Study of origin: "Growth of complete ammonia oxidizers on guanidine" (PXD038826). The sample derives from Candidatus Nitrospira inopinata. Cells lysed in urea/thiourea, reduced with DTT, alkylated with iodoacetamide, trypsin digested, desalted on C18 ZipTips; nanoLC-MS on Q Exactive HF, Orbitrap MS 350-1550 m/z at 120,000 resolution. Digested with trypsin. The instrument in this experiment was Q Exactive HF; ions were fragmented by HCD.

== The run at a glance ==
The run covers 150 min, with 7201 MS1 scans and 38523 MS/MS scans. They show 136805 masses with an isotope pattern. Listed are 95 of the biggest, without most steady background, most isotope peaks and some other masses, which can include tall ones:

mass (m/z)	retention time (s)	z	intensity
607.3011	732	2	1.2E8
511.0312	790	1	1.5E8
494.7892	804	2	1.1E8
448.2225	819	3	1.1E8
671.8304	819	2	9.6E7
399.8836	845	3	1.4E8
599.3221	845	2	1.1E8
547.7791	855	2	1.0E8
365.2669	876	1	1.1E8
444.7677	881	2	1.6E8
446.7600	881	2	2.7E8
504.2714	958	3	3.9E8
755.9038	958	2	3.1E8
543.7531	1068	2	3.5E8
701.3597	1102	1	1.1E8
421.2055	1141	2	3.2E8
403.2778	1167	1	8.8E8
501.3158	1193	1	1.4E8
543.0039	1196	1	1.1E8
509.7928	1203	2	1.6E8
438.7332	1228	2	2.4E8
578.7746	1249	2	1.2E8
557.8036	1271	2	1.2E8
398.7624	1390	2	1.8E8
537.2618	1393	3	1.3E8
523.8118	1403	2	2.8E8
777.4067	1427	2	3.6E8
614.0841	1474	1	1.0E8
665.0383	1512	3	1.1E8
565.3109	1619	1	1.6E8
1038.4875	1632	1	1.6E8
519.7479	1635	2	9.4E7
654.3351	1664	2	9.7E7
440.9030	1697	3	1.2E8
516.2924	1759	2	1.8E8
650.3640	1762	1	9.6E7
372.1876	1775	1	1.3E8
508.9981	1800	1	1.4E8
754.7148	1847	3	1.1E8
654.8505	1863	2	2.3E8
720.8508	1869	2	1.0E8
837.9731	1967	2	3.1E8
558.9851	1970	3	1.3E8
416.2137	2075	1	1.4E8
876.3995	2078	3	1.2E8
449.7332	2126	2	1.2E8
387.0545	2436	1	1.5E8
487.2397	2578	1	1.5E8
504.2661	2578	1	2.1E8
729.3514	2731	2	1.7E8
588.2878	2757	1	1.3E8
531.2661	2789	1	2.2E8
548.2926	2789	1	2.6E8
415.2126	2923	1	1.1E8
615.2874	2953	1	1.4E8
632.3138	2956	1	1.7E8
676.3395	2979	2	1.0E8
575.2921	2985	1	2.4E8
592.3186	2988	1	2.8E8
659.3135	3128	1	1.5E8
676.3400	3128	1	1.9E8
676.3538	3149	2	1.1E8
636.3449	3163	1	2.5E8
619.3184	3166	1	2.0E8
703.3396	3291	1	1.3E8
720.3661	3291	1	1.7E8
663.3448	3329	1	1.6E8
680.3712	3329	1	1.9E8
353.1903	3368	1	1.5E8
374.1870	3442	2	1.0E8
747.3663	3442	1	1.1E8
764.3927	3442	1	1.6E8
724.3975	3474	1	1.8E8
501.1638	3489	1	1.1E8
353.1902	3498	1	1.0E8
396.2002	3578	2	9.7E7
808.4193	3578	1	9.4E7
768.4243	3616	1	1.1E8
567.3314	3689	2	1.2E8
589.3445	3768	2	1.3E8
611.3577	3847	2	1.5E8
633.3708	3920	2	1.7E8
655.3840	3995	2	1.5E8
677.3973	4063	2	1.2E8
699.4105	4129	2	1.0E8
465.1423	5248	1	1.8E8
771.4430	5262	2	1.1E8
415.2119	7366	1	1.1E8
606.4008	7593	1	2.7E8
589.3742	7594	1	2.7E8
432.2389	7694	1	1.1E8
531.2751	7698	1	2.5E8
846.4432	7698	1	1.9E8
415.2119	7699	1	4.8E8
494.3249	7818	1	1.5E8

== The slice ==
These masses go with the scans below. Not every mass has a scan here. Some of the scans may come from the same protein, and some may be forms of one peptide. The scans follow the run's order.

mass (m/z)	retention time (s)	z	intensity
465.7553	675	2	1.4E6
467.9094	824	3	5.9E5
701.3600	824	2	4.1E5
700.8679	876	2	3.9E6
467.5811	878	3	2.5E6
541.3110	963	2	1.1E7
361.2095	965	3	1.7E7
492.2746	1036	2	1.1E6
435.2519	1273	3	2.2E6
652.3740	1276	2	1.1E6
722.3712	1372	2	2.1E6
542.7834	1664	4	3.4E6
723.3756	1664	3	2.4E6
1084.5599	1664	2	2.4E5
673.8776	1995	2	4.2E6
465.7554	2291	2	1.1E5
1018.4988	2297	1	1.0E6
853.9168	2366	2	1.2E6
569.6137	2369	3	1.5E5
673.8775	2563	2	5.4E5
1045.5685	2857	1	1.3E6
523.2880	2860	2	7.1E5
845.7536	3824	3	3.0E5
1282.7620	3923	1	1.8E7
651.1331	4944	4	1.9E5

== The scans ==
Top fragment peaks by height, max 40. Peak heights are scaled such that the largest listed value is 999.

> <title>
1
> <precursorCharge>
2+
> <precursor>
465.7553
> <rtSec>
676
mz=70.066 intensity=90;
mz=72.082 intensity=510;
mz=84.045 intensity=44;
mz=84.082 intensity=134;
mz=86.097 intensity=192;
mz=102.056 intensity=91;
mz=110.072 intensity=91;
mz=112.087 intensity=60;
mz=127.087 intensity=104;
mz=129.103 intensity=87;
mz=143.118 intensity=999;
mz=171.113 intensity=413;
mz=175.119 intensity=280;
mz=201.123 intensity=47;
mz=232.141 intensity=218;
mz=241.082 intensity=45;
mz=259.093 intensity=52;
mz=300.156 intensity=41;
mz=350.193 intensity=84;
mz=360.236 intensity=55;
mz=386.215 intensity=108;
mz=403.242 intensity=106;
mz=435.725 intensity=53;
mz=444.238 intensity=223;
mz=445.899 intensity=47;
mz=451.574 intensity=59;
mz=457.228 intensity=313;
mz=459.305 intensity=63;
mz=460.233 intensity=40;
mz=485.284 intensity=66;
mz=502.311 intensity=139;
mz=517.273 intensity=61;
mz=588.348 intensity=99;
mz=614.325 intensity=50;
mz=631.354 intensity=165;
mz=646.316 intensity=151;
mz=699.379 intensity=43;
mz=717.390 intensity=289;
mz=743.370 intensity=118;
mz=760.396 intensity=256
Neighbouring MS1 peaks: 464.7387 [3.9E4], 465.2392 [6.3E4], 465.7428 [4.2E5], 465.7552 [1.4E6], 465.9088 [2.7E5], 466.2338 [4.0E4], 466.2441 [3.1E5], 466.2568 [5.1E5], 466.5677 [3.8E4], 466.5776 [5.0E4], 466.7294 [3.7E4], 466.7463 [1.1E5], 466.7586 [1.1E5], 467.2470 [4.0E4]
Peaks accounted for: [(175.119, "y1"), (232.141, "y2"), (403.242, "y3"), (502.311, "y4"), (631.354, "y5"), (760.396, "y6"), (171.113, "b2"), (300.156, "b3"), (386.215, "y3-NH3"), (485.284, "y4-NH3"), (614.325, "y5-NH3"), (743.370, "y6-NH3"), (143.118, "a2"), (241.082, "int. EE-H2O"), (259.093, "int. EE"), (457.228, "int. VEEV"), (72.082, "Imm-V"), (84.045, "Imm-E-H2O"), (102.056, "Imm-E"), (112.087, "Imm-R-NH3")]
Leading candidate: AVEEVK(+43.01)GR (0.90)

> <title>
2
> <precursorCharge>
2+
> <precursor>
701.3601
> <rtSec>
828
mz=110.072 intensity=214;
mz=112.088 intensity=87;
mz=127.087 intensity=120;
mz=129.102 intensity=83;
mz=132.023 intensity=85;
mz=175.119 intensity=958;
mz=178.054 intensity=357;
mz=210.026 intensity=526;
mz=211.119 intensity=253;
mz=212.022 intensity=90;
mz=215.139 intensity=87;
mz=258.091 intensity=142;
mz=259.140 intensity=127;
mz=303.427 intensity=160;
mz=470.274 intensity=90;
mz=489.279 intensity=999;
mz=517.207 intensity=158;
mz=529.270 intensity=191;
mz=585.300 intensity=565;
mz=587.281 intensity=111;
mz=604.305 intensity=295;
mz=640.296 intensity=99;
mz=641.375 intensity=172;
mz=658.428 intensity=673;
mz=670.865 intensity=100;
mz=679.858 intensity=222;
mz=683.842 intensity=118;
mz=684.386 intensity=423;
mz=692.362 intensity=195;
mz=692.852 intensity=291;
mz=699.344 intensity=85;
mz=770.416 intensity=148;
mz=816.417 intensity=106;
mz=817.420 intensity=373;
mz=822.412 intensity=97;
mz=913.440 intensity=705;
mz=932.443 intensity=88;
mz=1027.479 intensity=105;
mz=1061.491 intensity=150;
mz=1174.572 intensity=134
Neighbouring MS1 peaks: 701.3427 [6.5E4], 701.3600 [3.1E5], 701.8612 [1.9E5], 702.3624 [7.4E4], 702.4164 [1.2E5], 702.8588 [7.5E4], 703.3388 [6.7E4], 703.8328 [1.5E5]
Peaks accounted for: [(175.119, "y1"), (489.279, "y4"), (604.305, "y5"), (817.420, "y7"), (932.443, "y8"), (1061.491, "y9"), (1174.572, "y10"), (470.274, "b4"), (585.300, "b5"), (699.344, "b6"), (913.440, "b8"), (1027.479, "b9"), (259.140, "y2-NH3"), (587.281, "y5-NH3"), (211.119, "b2-NH3"), (692.852, "parent-NH3 2+"), (112.088, "Imm-R-NH3")]
Leading candidate: ARIEDNVN(+0.98)NVTR (0.99)

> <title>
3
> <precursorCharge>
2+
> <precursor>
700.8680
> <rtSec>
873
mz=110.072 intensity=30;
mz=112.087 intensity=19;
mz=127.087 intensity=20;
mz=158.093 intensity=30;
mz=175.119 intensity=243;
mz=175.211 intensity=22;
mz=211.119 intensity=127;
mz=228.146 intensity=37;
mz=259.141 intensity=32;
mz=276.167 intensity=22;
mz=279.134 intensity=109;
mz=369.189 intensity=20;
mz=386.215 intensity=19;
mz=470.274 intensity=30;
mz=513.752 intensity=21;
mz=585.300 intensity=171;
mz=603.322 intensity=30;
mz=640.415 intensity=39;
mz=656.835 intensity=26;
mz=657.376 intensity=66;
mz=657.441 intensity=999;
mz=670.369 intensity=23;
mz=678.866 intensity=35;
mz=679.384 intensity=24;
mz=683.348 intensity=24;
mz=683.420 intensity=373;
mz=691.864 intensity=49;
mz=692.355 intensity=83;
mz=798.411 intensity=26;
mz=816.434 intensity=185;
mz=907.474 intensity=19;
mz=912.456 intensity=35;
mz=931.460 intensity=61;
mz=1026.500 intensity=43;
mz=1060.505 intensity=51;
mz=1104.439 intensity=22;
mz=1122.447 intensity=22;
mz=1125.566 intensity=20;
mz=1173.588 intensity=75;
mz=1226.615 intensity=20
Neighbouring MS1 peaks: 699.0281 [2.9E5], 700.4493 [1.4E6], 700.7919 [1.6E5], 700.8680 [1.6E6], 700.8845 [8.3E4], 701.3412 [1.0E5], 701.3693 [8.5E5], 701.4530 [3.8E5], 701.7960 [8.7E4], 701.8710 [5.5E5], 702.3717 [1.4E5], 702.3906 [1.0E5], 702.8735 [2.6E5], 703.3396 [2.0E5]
Compared with scan 2, this peptide measures about 0.98 Da lighter. Shared peaks include that scan's b4, b5 and y1. Moved by the same mass: scan 2's b8 to 912.456, b9 to 1026.500, y5 to 603.322, y7 to 816.434, y8 to 931.460.
Peaks accounted for: [(175.119, "y1"), (276.167, "y2"), (603.322, "y5"), (816.434, "y7"), (931.460, "y8"), (1060.505, "y9"), (1173.588, "y10"), (228.146, "b2"), (470.274, "b4"), (585.300, "b5"), (798.411, "b7"), (912.456, "b8"), (1026.500, "b9"), (513.752, "b9 2+"), (1125.566, "b10"), (1226.615, "b11"), (158.093, "y1-NH3"), (259.141, "y2-NH3"), (656.835, "y11-NH3 2+"), (211.119, "b2-NH3"), (691.864, "parent-H2O 2+"), (692.355, "parent-NH3 2+"), (112.087, "Imm-R-NH3")]
Leading candidate: ARIEDNVNNVTR (0.99)

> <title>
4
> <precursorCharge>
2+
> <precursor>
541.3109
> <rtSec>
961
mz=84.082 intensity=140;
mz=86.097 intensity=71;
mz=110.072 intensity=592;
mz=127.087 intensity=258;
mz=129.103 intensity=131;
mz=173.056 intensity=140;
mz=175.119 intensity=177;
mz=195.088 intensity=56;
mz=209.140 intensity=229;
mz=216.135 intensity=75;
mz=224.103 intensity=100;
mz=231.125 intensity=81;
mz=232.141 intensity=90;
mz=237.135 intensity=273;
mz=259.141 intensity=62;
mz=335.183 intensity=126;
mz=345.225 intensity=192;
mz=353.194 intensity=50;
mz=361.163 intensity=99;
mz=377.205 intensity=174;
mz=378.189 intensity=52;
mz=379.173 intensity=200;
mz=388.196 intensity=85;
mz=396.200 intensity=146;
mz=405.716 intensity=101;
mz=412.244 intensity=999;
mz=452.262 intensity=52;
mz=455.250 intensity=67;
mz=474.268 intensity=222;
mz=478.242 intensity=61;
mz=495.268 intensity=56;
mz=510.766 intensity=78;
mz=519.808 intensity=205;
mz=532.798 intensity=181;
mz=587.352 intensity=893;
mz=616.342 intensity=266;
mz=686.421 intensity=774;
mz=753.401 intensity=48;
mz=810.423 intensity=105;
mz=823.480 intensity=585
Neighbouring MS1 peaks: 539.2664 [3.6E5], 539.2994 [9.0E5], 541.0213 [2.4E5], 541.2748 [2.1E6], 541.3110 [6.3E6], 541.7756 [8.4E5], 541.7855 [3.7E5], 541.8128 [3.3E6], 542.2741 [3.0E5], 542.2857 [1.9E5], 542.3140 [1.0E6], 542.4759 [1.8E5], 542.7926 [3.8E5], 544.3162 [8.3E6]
Peaks accounted for: [(175.119, "y1"), (232.141, "y2"), (345.225, "y3"), (474.268, "y4"), (587.352, "y5"), (686.421, "y6"), (823.480, "y7"), (412.244, "y7 2+"), (259.141, "b2"), (396.200, "b3"), (495.268, "b4"), (378.189, "b3-H2O"), (379.173, "b3-NH3"), (478.242, "b4-NH3"), (532.798, "parent-NH3 2+"), (209.140, "int. HV-CO"), (237.135, "int. HV"), (86.097, "Imm-L/I"), (110.072, "Imm-H")]
Leading candidate: SK(+43.01)HVIEIGR (0.75); or (+43.01)-SKHVIEIGR (0.15)

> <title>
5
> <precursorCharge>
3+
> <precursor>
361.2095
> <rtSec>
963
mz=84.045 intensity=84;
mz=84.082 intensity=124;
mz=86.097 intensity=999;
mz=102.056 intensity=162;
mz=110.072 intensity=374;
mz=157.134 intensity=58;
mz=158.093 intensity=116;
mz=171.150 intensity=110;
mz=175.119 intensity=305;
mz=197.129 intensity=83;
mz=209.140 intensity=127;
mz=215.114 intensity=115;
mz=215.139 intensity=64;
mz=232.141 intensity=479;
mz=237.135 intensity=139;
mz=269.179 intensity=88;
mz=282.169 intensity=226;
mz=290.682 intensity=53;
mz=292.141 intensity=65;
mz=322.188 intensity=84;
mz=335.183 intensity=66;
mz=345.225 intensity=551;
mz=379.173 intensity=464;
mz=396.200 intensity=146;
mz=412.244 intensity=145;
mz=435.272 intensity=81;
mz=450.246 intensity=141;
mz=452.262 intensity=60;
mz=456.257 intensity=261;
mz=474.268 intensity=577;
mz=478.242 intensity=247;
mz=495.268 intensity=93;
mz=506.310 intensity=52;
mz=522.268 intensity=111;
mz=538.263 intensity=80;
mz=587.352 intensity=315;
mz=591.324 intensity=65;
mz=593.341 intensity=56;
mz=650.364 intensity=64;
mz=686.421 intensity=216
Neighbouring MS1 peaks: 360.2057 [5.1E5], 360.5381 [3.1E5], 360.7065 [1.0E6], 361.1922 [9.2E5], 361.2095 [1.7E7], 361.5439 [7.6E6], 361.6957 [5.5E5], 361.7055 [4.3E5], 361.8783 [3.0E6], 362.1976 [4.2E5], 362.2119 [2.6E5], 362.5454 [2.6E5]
Peaks accounted for: [(175.119, "y1"), (232.141, "y2"), (345.225, "y3"), (474.268, "y4"), (587.352, "y5"), (686.421, "y6"), (412.244, "y7 2+"), (396.200, "b3"), (495.268, "b4"), (158.093, "y1-NH3"), (215.114, "y2-NH3"), (456.257, "y4-H2O"), (379.173, "b3-NH3"), (478.242, "b4-NH3"), (591.324, "b5-NH3"), (209.140, "int. HV-CO"), (237.135, "int. HV"), (84.045, "Imm-E-H2O"), (86.097, "Imm-L/I"), (102.056, "Imm-E"), (110.072, "Imm-H")]
Leading candidate: SK(+43.01)HVIEIGR (0.65); or (+43.01)-SKHVIEIGR (0.25)

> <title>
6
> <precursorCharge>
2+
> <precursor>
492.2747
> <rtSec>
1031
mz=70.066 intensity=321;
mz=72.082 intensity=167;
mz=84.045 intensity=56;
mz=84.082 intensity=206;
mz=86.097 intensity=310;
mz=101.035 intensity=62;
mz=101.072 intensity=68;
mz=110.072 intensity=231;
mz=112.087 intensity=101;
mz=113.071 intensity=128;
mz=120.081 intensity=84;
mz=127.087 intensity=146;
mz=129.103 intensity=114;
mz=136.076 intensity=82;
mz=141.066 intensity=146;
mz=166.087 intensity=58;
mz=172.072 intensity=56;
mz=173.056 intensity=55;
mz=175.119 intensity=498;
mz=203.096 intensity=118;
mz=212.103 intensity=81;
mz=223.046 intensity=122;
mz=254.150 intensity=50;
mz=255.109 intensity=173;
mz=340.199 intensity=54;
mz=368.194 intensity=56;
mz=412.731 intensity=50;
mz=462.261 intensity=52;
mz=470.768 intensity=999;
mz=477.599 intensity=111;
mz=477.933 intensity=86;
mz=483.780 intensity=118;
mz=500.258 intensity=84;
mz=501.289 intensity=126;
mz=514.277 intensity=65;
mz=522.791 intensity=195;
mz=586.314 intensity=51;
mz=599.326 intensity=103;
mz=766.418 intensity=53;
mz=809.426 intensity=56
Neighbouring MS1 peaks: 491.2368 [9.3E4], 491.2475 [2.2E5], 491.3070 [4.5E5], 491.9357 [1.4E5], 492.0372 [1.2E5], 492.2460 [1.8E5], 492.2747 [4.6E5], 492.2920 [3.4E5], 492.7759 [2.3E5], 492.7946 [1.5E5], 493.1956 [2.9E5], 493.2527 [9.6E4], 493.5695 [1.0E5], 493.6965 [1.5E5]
Peaks accounted for: [(175.119, "y1"), (141.066, "b1"), (255.109, "b2"), (368.194, "b3"), (809.426, "b7"), (500.258, "y4-NH3"), (599.326, "y5-NH3"), (113.071, "a1"), (340.199, "a3"), (70.066, "Imm-P"), (72.082, "Imm-V"), (86.097, "Imm-L/I"), (112.087, "Imm-R-NH3")]
Leading candidate: (+43.01)-PNIVARDR (0.85); or none of these (0.15)

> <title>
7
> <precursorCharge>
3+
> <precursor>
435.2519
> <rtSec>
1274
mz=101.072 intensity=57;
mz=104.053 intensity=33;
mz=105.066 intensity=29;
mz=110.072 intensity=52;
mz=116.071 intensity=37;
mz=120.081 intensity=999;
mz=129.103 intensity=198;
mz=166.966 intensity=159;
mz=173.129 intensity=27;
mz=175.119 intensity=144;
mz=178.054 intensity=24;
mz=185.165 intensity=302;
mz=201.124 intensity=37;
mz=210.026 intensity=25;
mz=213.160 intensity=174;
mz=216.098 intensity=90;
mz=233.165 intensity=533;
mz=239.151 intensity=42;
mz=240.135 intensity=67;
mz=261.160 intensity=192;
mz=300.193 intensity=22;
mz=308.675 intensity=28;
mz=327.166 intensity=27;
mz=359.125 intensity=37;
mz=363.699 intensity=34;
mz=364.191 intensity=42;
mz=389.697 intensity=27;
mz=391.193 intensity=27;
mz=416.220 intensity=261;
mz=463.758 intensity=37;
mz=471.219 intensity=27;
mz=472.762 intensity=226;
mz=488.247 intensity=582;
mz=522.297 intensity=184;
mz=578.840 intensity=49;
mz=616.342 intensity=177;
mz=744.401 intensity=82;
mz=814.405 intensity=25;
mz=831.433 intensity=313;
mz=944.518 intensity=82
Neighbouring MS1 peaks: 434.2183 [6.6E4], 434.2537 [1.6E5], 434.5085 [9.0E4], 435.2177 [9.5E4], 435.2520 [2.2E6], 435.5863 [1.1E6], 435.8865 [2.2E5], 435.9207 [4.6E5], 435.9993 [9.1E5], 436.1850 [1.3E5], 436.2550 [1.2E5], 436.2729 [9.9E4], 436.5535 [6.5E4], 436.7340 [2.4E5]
Peaks accounted for: [(175.119, "y1"), (391.193, "y3"), (488.247, "y4"), (616.342, "y5"), (308.675, "y5 2+"), (744.401, "y6"), (831.433, "y7"), (416.220, "y7 2+"), (944.518, "y8"), (472.762, "y8 2+"), (522.297, "y9 2+"), (578.840, "y10 2+"), (261.160, "b2"), (471.219, "y4-NH3"), (363.699, "y6-H2O 2+"), (364.191, "y6-NH3 2+"), (814.405, "y7-NH3"), (463.758, "y8-H2O 2+"), (233.165, "a2"), (173.129, "int. LS-CO"), (185.165, "int. LV-CO"), (201.124, "int. LS"), (213.160, "int. LV"), (216.098, "int. SQ"), (300.193, "int. VLS"), (101.072, "Imm-Q"), (120.081, "Imm-F")]
Leading candidate: FLVLSQKPSER (0.99)

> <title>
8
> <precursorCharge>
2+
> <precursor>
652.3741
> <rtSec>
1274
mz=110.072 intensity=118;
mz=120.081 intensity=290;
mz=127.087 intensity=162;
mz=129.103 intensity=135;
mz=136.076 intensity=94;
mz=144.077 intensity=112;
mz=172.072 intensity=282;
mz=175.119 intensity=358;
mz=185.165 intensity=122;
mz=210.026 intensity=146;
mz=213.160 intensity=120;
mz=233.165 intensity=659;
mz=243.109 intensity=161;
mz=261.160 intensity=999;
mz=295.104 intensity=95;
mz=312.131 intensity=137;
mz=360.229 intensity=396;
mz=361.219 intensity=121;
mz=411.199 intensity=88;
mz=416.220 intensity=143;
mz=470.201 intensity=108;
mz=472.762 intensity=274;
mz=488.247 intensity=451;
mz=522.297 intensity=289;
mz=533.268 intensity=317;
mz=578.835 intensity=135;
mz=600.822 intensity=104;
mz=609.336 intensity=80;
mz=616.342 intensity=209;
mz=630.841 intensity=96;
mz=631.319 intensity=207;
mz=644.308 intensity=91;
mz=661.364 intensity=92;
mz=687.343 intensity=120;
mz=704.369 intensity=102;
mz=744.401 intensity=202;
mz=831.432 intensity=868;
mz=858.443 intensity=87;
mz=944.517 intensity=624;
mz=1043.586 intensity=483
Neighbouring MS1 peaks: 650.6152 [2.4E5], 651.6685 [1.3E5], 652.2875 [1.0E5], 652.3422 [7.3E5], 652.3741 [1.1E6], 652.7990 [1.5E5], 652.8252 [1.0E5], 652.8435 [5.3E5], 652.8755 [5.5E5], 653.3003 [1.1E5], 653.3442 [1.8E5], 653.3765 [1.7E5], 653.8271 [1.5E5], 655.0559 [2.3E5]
Same neutral mass as scan 7, at another charge and at about the same time. Recurring here: scan 7's y5, y6, y7, y7 2+, y8, y8 2+, y9 2+ and y10 2+.
Peaks accounted for: [(175.119, "y1"), (488.247, "y4"), (616.342, "y5"), (744.401, "y6"), (831.432, "y7"), (416.220, "y7 2+"), (944.517, "y8"), (472.762, "y8 2+"), (1043.586, "y9"), (522.297, "y9 2+"), (578.835, "y10 2+"), (261.160, "b2"), (360.229, "b3"), (233.165, "a2"), (185.165, "int. LV-CO"), (213.160, "int. LV"), (120.081, "Imm-F")]
Leading candidate: FLVLSQKPSER (0.99)

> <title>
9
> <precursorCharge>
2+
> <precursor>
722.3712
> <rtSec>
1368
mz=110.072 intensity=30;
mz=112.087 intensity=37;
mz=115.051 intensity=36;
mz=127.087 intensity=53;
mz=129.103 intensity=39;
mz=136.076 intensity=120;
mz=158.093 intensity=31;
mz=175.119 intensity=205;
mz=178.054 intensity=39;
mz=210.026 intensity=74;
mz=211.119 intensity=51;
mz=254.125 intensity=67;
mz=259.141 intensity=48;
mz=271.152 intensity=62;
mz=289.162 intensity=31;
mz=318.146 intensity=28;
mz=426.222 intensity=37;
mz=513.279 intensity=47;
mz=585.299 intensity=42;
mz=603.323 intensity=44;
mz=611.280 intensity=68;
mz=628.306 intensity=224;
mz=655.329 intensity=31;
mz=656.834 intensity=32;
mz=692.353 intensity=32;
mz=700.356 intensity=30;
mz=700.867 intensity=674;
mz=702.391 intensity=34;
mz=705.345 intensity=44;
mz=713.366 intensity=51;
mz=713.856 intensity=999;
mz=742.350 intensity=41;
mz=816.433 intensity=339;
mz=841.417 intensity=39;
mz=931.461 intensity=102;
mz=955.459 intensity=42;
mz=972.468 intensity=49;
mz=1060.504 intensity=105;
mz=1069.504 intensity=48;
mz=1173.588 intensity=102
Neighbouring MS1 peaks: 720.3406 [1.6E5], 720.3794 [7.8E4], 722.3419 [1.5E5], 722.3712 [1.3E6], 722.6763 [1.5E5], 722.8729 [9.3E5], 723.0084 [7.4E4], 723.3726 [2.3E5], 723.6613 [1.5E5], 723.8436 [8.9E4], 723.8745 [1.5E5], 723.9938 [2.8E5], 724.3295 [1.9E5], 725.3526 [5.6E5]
Compared with scan 3, this peptide measures about 43.01 Da heavier. Shared peaks include that scan's y1, y5, y7, y8, y9 and y10. Moved by the same mass: that scan's b2 to 271.152, b4 to 513.279, b5 to 628.306, b7 to 841.417, b8 to 955.459.
Peaks accounted for: [(175.119, "y1"), (603.323, "y5"), (702.391, "y6"), (816.433, "y7"), (931.461, "y8"), (1060.504, "y9"), (1173.588, "y10"), (115.051, "b1"), (271.152, "b2"), (513.279, "b4"), (628.306, "b5"), (742.350, "b6"), (841.417, "b7"), (955.459, "b8"), (1069.504, "b9"), (158.093, "y1-NH3"), (259.141, "y2-NH3"), (656.834, "y11-NH3 2+"), (254.125, "b2-NH3"), (611.280, "b5-NH3"), (713.366, "parent-H2O 2+"), (713.856, "parent-NH3 2+"), (112.087, "Imm-R-NH3")]
Leading candidate: (+43.01)-ARIEDNVNNVTR (0.85); or none of these (0.15)

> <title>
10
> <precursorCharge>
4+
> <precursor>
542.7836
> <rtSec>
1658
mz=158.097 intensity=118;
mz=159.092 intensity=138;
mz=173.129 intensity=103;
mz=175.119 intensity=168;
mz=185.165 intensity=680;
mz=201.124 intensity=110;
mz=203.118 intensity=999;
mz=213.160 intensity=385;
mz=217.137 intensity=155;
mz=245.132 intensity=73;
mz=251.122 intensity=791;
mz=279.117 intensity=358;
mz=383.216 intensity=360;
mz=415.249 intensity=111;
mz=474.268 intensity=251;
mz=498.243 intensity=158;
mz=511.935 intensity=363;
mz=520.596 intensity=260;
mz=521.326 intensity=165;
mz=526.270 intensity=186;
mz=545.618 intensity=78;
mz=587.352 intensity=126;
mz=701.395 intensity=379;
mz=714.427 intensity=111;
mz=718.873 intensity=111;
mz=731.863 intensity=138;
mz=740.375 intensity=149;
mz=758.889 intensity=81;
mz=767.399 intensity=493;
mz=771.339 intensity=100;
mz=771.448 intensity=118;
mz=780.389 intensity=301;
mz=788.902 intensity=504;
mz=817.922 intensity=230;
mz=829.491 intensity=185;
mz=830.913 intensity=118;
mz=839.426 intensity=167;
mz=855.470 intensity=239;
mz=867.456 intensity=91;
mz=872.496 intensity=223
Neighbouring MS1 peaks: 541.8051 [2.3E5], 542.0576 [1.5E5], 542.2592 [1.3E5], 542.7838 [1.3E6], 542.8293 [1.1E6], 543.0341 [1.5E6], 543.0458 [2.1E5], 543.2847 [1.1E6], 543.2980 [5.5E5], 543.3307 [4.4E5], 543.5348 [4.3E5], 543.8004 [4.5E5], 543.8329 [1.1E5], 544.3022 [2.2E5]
Peaks accounted for: no assignments
Leading candidate: no confident match

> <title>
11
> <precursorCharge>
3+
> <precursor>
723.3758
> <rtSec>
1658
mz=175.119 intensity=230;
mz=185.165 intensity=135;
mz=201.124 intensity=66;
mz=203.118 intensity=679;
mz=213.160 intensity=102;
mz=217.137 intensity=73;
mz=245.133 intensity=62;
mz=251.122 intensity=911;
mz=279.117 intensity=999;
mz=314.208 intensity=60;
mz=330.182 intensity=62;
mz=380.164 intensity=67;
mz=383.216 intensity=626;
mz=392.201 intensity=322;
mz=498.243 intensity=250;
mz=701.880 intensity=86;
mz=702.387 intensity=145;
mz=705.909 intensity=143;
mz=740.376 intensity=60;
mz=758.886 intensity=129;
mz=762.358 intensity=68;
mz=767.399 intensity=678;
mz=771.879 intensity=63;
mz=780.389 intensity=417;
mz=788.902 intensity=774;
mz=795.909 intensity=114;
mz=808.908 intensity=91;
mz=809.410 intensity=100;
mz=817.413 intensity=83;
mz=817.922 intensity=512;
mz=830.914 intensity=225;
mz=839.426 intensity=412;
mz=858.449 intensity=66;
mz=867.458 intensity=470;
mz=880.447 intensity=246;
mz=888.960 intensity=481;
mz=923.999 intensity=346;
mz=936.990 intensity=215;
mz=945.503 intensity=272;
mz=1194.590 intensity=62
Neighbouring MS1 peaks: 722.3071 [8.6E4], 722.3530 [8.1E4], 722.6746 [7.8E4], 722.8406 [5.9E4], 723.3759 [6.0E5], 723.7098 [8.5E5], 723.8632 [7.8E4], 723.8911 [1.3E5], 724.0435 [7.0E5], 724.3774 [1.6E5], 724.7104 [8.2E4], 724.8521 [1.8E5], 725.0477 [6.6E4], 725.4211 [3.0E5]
Peaks accounted for: [(175.119, "y1"), (383.216, "y3"), (498.243, "y4"), (740.376, "y14 2+"), (788.902, "y15 2+"), (839.426, "y16 2+"), (888.960, "y17 2+"), (945.503, "y18 2+"), (279.117, "b2"), (392.201, "b3"), (780.389, "y15-NH3 2+"), (830.914, "y16-NH3 2+"), (880.447, "y17-NH3 2+"), (936.990, "y18-NH3 2+"), (251.122, "a2"), (185.165, "int. IV-CO"), (201.124, "int. VT"), (213.160, "int. IV"), (217.137, "int. MI-CO"), (245.133, "int. MI"), (314.208, "int. IVT")]
Leading candidate: FMIVTPGVRPAGK(+43.01)GTDDHAR (0.30); or none of these (0.70)

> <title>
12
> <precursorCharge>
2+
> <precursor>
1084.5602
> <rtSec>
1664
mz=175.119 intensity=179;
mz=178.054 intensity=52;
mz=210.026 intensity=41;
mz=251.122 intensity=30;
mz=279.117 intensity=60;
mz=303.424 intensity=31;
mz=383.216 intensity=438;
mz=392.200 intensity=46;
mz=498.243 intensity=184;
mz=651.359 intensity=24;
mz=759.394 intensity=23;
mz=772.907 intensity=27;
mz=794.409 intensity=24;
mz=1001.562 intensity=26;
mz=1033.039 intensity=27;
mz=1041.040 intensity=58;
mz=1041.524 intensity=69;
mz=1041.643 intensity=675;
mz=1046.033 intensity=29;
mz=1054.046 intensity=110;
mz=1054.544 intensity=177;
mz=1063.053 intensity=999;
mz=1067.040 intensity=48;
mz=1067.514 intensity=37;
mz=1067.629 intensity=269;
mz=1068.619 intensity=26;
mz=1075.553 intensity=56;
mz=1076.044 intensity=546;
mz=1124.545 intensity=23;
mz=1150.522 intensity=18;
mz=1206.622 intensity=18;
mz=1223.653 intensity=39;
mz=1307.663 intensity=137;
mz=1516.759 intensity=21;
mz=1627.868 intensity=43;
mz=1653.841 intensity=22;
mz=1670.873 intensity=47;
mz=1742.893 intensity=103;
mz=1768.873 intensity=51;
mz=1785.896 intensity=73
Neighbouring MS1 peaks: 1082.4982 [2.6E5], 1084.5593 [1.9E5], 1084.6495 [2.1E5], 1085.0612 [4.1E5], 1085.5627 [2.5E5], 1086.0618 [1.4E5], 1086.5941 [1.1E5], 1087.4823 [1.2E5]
Peaks accounted for: [(175.119, "y1"), (383.216, "y3"), (498.243, "y4"), (279.117, "b2"), (392.200, "b3"), (1001.562, "b9"), (1670.873, "b16"), (1785.896, "b17"), (1150.522, "y11-NH3"), (1653.841, "b16-NH3"), (1768.873, "b17-NH3"), (251.122, "a2"), (1075.553, "parent-H2O 2+"), (1076.044, "parent-NH3 2+")]
Leading candidate: FMIVTPGVRPAGK(+43.01)GTDDHAR (0.35); or none of these (0.65)

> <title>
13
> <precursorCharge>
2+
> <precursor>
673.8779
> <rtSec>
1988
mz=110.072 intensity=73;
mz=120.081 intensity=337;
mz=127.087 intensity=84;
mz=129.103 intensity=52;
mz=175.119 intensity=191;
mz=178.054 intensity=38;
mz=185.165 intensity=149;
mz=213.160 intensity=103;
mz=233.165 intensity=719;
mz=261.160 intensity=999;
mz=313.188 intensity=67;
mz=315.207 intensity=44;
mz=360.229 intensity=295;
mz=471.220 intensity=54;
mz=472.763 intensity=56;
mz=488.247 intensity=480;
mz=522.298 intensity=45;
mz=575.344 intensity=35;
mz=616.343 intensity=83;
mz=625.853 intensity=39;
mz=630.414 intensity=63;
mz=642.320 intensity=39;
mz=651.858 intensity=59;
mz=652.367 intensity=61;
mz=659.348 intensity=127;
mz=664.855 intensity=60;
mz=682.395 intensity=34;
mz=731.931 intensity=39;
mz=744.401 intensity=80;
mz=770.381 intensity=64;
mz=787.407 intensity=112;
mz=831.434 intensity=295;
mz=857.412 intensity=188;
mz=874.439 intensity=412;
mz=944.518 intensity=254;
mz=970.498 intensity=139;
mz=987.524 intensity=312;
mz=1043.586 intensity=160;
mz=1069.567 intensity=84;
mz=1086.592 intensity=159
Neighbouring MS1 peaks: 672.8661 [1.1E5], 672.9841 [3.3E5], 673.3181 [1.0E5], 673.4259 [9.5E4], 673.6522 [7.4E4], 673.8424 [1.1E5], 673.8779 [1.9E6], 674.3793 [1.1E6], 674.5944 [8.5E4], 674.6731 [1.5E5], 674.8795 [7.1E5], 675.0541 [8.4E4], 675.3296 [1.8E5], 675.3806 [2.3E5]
Against scan 7, the neutral mass is about 43.01 Da heavier. Shared peaks include scan 7's b2, y1 and y4. Moved by the same mass: scan 7's y5 to 659.348, y6 to 787.407, y7 to 874.439, y8 to 987.524.
Peaks accounted for: [(175.119, "y1"), (488.247, "y4"), (659.348, "y5"), (787.407, "y6"), (874.439, "y7"), (987.524, "y8"), (1086.592, "y9"), (261.160, "b2"), (360.229, "b3"), (1043.586, "b9"), (522.298, "b9 2+"), (471.220, "y4-NH3"), (642.320, "y5-NH3"), (770.381, "y6-NH3"), (857.412, "y7-NH3"), (970.498, "y8-NH3"), (1069.567, "y9-NH3"), (233.165, "a2"), (185.165, "int. LV-CO"), (213.160, "int. LV"), (120.081, "Imm-F")]
Leading candidate: FLVLSQK(+43.01)PSER (0.90)

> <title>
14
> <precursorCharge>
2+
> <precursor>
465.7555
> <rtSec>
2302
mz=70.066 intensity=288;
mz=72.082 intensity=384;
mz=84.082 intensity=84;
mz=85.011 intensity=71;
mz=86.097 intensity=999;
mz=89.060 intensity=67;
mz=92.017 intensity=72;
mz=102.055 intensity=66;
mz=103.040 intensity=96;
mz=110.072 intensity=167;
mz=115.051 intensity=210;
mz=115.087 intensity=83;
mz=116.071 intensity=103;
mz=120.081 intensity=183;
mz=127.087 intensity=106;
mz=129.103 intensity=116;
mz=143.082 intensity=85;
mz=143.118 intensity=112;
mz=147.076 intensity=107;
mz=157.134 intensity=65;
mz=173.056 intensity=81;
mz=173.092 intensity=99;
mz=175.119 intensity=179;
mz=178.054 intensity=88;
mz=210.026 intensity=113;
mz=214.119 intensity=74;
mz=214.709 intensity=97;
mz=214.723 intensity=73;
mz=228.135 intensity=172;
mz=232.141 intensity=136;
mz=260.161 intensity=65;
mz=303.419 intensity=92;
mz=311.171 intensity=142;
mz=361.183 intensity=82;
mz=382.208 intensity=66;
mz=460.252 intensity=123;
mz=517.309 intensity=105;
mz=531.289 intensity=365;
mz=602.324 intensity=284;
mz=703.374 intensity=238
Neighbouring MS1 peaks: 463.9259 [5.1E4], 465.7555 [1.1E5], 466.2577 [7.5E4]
Peaks accounted for: [(175.119, "y1"), (232.141, "y2"), (361.183, "y3"), (460.252, "y4"), (531.289, "y5"), (602.324, "y6"), (703.374, "y7"), (115.051, "b1"), (228.135, "b2"), (311.171, "b3-H2O"), (382.208, "b4-H2O"), (115.087, "int. AA-CO"), (143.082, "int. AA"), (173.092, "int. TA"), (72.082, "Imm-V"), (86.097, "Imm-L/I"), (102.055, "Imm-E")]
Leading candidate: (+43.01)-ALTAAVEGR (0.85); or none of these (0.15)

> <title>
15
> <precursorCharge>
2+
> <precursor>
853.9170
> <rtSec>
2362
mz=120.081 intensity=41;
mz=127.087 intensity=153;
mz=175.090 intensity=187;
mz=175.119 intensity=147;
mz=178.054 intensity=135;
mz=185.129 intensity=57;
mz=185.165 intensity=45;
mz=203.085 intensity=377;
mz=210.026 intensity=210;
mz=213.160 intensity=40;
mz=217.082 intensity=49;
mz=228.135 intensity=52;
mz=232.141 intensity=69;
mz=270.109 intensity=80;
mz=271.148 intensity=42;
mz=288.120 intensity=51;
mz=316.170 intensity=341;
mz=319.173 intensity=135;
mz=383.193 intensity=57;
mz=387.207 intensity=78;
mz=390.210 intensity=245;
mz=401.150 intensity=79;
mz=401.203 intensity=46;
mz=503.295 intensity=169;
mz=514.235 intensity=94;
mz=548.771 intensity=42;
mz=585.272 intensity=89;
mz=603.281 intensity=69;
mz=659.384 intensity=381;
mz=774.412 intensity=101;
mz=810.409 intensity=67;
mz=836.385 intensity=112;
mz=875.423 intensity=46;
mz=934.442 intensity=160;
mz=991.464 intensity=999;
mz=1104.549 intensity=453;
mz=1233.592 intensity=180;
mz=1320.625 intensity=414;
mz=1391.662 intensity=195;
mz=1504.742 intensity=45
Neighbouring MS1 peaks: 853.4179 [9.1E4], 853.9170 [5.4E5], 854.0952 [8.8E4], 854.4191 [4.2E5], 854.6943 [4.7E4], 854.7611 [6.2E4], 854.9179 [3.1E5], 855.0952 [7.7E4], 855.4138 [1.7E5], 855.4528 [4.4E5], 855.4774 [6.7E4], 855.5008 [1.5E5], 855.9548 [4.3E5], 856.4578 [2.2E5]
Peaks accounted for: [(175.119, "y1"), (232.141, "y2"), (319.173, "y3"), (390.210, "y4"), (503.295, "y5"), (659.384, "y7"), (774.412, "y8"), (934.442, "y9"), (991.464, "y10"), (1104.549, "y11"), (1233.592, "y12"), (1320.625, "y13"), (1391.662, "y14"), (1504.742, "y15"), (203.085, "b2"), (316.170, "b3"), (387.207, "b4"), (603.281, "b6"), (585.272, "b6-H2O"), (175.090, "a2"), (185.129, "int. LA"), (185.165, "int. VI-CO"), (213.160, "int. VI"), (217.082, "int. SE"), (270.109, "int. ASE-H2O"), (288.120, "int. ASE"), (401.203, "int. LASE")]
Leading candidate: AMLASEIGC(+57.02)DGVIASGR (0.99)

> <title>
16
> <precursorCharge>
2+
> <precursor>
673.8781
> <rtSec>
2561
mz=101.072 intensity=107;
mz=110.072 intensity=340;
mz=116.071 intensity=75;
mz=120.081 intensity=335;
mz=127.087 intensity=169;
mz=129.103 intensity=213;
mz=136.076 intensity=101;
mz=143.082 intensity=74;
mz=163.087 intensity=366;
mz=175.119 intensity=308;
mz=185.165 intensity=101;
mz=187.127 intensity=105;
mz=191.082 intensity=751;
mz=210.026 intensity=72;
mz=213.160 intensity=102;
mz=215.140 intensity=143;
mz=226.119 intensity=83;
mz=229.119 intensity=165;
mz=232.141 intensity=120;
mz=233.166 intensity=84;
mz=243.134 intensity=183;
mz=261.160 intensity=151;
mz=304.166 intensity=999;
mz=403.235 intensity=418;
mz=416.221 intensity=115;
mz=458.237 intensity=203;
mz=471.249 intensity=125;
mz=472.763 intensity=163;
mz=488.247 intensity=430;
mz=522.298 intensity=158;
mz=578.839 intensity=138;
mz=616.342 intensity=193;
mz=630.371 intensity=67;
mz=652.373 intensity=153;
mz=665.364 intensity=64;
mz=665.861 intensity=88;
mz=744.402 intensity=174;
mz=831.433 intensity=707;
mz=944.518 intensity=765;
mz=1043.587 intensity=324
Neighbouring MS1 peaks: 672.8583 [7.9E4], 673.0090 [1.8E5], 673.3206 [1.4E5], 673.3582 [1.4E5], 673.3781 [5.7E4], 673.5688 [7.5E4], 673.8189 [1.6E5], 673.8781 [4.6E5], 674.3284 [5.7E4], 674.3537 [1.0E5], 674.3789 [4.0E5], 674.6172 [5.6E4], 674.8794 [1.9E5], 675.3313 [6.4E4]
Same precursor as scan 13, but 10 min later. A modification may sit on another residue here, which would move the fragments between the two sites. Recurring here: scan 13's b9, b9 2+, y1 and y4.
Peaks accounted for: [(175.119, "y1"), (488.247, "y4"), (616.342, "y5"), (744.402, "y6"), (831.433, "y7"), (416.221, "y7 2+"), (944.518, "y8"), (472.763, "y8 2+"), (578.839, "y10 2+"), (191.082, "b1"), (304.166, "b2"), (403.235, "b3"), (1043.587, "b9"), (522.298, "b9 2+"), (163.087, "a1"), (665.364, "parent-NH3 2+"), (185.165, "int. LV-CO"), (213.160, "int. LV"), (101.072, "Imm-Q"), (120.081, "Imm-F"), (665.861, "parent-NH3 2+ M+1")]
Leading candidate: (+43.01)-FLVLSQKPSER (0.90)

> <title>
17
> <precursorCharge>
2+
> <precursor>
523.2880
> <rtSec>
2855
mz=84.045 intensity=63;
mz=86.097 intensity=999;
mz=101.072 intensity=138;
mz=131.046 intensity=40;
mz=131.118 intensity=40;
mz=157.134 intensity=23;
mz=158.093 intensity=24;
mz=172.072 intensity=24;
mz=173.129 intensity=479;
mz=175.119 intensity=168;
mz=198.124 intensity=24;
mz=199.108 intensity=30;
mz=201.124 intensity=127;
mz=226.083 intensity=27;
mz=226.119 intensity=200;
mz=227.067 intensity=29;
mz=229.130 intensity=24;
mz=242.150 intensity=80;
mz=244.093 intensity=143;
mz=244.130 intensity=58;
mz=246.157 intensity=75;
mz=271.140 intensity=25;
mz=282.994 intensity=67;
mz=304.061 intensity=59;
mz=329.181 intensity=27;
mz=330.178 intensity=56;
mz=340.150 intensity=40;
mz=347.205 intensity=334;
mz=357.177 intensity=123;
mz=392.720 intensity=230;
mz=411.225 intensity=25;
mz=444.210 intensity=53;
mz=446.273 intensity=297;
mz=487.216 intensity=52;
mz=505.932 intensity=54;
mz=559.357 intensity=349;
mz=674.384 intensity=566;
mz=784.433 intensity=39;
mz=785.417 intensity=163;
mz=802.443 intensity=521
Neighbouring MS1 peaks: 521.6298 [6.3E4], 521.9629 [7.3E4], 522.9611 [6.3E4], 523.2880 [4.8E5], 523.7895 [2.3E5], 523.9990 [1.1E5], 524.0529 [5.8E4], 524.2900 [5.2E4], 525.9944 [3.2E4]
Peaks accounted for: [(175.119, "y1"), (246.157, "y2"), (347.205, "y3"), (446.273, "y4"), (559.357, "y5"), (674.384, "y6"), (802.443, "y7"), (131.046, "b1"), (244.130, "b2"), (487.216, "b4"), (158.093, "y1-NH3"), (229.130, "y2-NH3"), (330.178, "y3-NH3"), (329.181, "y6-NH3 2+"), (784.433, "y7-H2O"), (785.417, "y7-NH3"), (392.720, "y7-H2O 2+"), (226.119, "b2-H2O"), (173.129, "int. VT-CO"), (201.124, "int. VT"), (242.150, "int. IQ"), (244.093, "int. QD"), (357.177, "int. IQD"), (84.045, "Imm-Q-NH3"), (86.097, "Imm-L/I"), (101.072, "Imm-Q")]
Leading candidate: (+43.01)-SIQDLVTAR (0.90)

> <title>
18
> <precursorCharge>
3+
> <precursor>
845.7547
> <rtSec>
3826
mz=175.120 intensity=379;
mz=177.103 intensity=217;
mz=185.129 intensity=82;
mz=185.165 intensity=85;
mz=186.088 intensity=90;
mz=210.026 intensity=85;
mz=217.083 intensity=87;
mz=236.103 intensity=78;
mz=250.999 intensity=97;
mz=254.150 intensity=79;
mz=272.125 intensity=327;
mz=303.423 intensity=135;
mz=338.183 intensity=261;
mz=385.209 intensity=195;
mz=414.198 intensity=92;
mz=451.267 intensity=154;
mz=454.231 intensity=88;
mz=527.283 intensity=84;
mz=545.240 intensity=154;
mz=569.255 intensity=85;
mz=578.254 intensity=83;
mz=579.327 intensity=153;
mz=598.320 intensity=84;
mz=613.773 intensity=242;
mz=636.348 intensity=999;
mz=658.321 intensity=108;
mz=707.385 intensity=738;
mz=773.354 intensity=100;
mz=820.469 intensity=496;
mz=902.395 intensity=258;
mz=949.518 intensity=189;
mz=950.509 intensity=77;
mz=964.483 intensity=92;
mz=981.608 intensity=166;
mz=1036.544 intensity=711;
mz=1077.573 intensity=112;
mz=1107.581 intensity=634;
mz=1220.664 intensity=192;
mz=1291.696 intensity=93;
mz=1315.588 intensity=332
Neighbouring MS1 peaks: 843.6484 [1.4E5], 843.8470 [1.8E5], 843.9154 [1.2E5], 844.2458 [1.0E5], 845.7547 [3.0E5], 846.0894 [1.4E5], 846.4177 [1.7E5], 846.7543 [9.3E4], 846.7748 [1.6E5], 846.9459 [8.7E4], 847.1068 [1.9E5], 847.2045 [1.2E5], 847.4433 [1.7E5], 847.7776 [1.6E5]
Peaks accounted for: [(175.120, "y1"), (338.183, "y2"), (451.267, "y3"), (579.327, "y4"), (636.348, "y5"), (707.385, "y6"), (820.469, "y7"), (949.518, "y8"), (1036.544, "y9"), (1107.581, "y10"), (1220.664, "y11"), (1291.696, "y12"), (272.125, "b3"), (385.209, "b4"), (545.240, "b5"), (658.321, "b6"), (773.354, "b7"), (902.395, "b8"), (1315.588, "b13"), (185.129, "int. AI"), (186.088, "int. GQ"), (217.083, "int. SE"), (414.198, "int. PSSAA"), (527.283, "int. PSSAAI")]
Leading candidate: AAELC(+57.02)IDEPSSAAIASELAGQLYR (0.99)

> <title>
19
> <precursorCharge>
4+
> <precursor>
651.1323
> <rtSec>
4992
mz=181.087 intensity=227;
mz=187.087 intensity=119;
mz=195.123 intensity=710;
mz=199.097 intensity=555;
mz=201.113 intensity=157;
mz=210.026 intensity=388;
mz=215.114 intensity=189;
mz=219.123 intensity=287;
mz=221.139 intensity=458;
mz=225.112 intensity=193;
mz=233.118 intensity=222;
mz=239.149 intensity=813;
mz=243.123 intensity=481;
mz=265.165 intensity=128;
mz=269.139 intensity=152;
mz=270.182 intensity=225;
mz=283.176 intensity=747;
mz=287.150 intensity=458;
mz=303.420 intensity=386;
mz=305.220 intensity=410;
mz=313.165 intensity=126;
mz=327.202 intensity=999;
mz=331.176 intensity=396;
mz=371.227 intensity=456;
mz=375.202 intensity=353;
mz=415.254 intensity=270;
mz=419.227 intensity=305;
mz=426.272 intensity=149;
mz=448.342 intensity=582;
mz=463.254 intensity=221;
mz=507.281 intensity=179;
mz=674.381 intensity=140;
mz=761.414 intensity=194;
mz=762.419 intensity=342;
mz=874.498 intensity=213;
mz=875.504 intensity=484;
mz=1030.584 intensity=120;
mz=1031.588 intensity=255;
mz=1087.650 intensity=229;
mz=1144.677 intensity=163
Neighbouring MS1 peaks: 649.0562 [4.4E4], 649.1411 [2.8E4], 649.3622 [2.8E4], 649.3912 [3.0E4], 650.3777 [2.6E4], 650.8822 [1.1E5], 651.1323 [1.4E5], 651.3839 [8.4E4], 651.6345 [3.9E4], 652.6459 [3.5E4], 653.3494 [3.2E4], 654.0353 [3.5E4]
Peaks accounted for: no assignments
Leading candidate: none found

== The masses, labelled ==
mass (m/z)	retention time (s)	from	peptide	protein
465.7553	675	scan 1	AVEEVK(+43.01)GR	pheA
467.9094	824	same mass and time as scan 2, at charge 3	ARIEDNVN(+0.98)NVTR	pheA
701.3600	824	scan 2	ARIEDNVN(+0.98)NVTR	pheA
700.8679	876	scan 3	ARIEDNVNNVTR	pheA
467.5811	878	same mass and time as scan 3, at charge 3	ARIEDNVNNVTR	pheA
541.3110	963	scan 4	SK(+43.01)HVIEIGR (site uncertain)	pheA
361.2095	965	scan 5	SK(+43.01)HVIEIGR (site uncertain)	pheA
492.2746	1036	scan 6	(+43.01)-PNIVARDR	pyrF
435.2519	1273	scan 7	FLVLSQKPSER	pheA
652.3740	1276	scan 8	FLVLSQKPSER	pheA
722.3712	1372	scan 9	(+43.01)-ARIEDNVNNVTR	pheA
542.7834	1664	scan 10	unassigned	-
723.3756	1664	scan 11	FMIVTPGVRPAGK(+43.01)GTDDHAR (only a guess)	pyrF, if the peptide is right
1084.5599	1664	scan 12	FMIVTPGVRPAGK(+43.01)GTDDHAR (only a guess)	pyrF, if the peptide is right
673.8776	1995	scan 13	FLVLSQK(+43.01)PSER	pheA
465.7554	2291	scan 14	(+43.01)-ALTAAVEGR	pyrF
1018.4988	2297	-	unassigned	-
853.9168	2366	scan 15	AMLASEIGC(+57.02)DGVIASGR	pyrF
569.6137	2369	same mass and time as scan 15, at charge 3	AMLASEIGC(+57.02)DGVIASGR	pyrF
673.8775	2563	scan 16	(+43.01)-FLVLSQKPSER	pheA
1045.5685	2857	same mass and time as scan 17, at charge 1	(+43.01)-SIQDLVTAR	pyrF
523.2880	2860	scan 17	(+43.01)-SIQDLVTAR	pyrF
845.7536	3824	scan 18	AAELC(+57.02)IDEPSSAAIASELAGQLYR	pheA
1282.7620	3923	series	likely an ethoxylated polymer, one of a series with steps of C2H4O	-
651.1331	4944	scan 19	unassigned	-

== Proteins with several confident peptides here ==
- Scans 1, 2, 3, 4, 5, 7, 8, 9, 13, 16 and 18: 5 peptides of Bifunctional chorismate mutase/prephenate dehydratase (pheA, A0A0S4KV36, Candidatus Nitrospira). These scans cover residues 62-70, 255-278, 284-306 and 372-379 of its 393 residues.
- Scans 6, 14, 15 and 17: 4 peptides of Orotidine 5'-phosphate decarboxylase (pyrF, A0A0S4KT81, Candidatus Nitrospira). These scans cover residues 2-9, 97-105 and 134-159 of its 237 residues. Scans 11 and 12 may belong here too.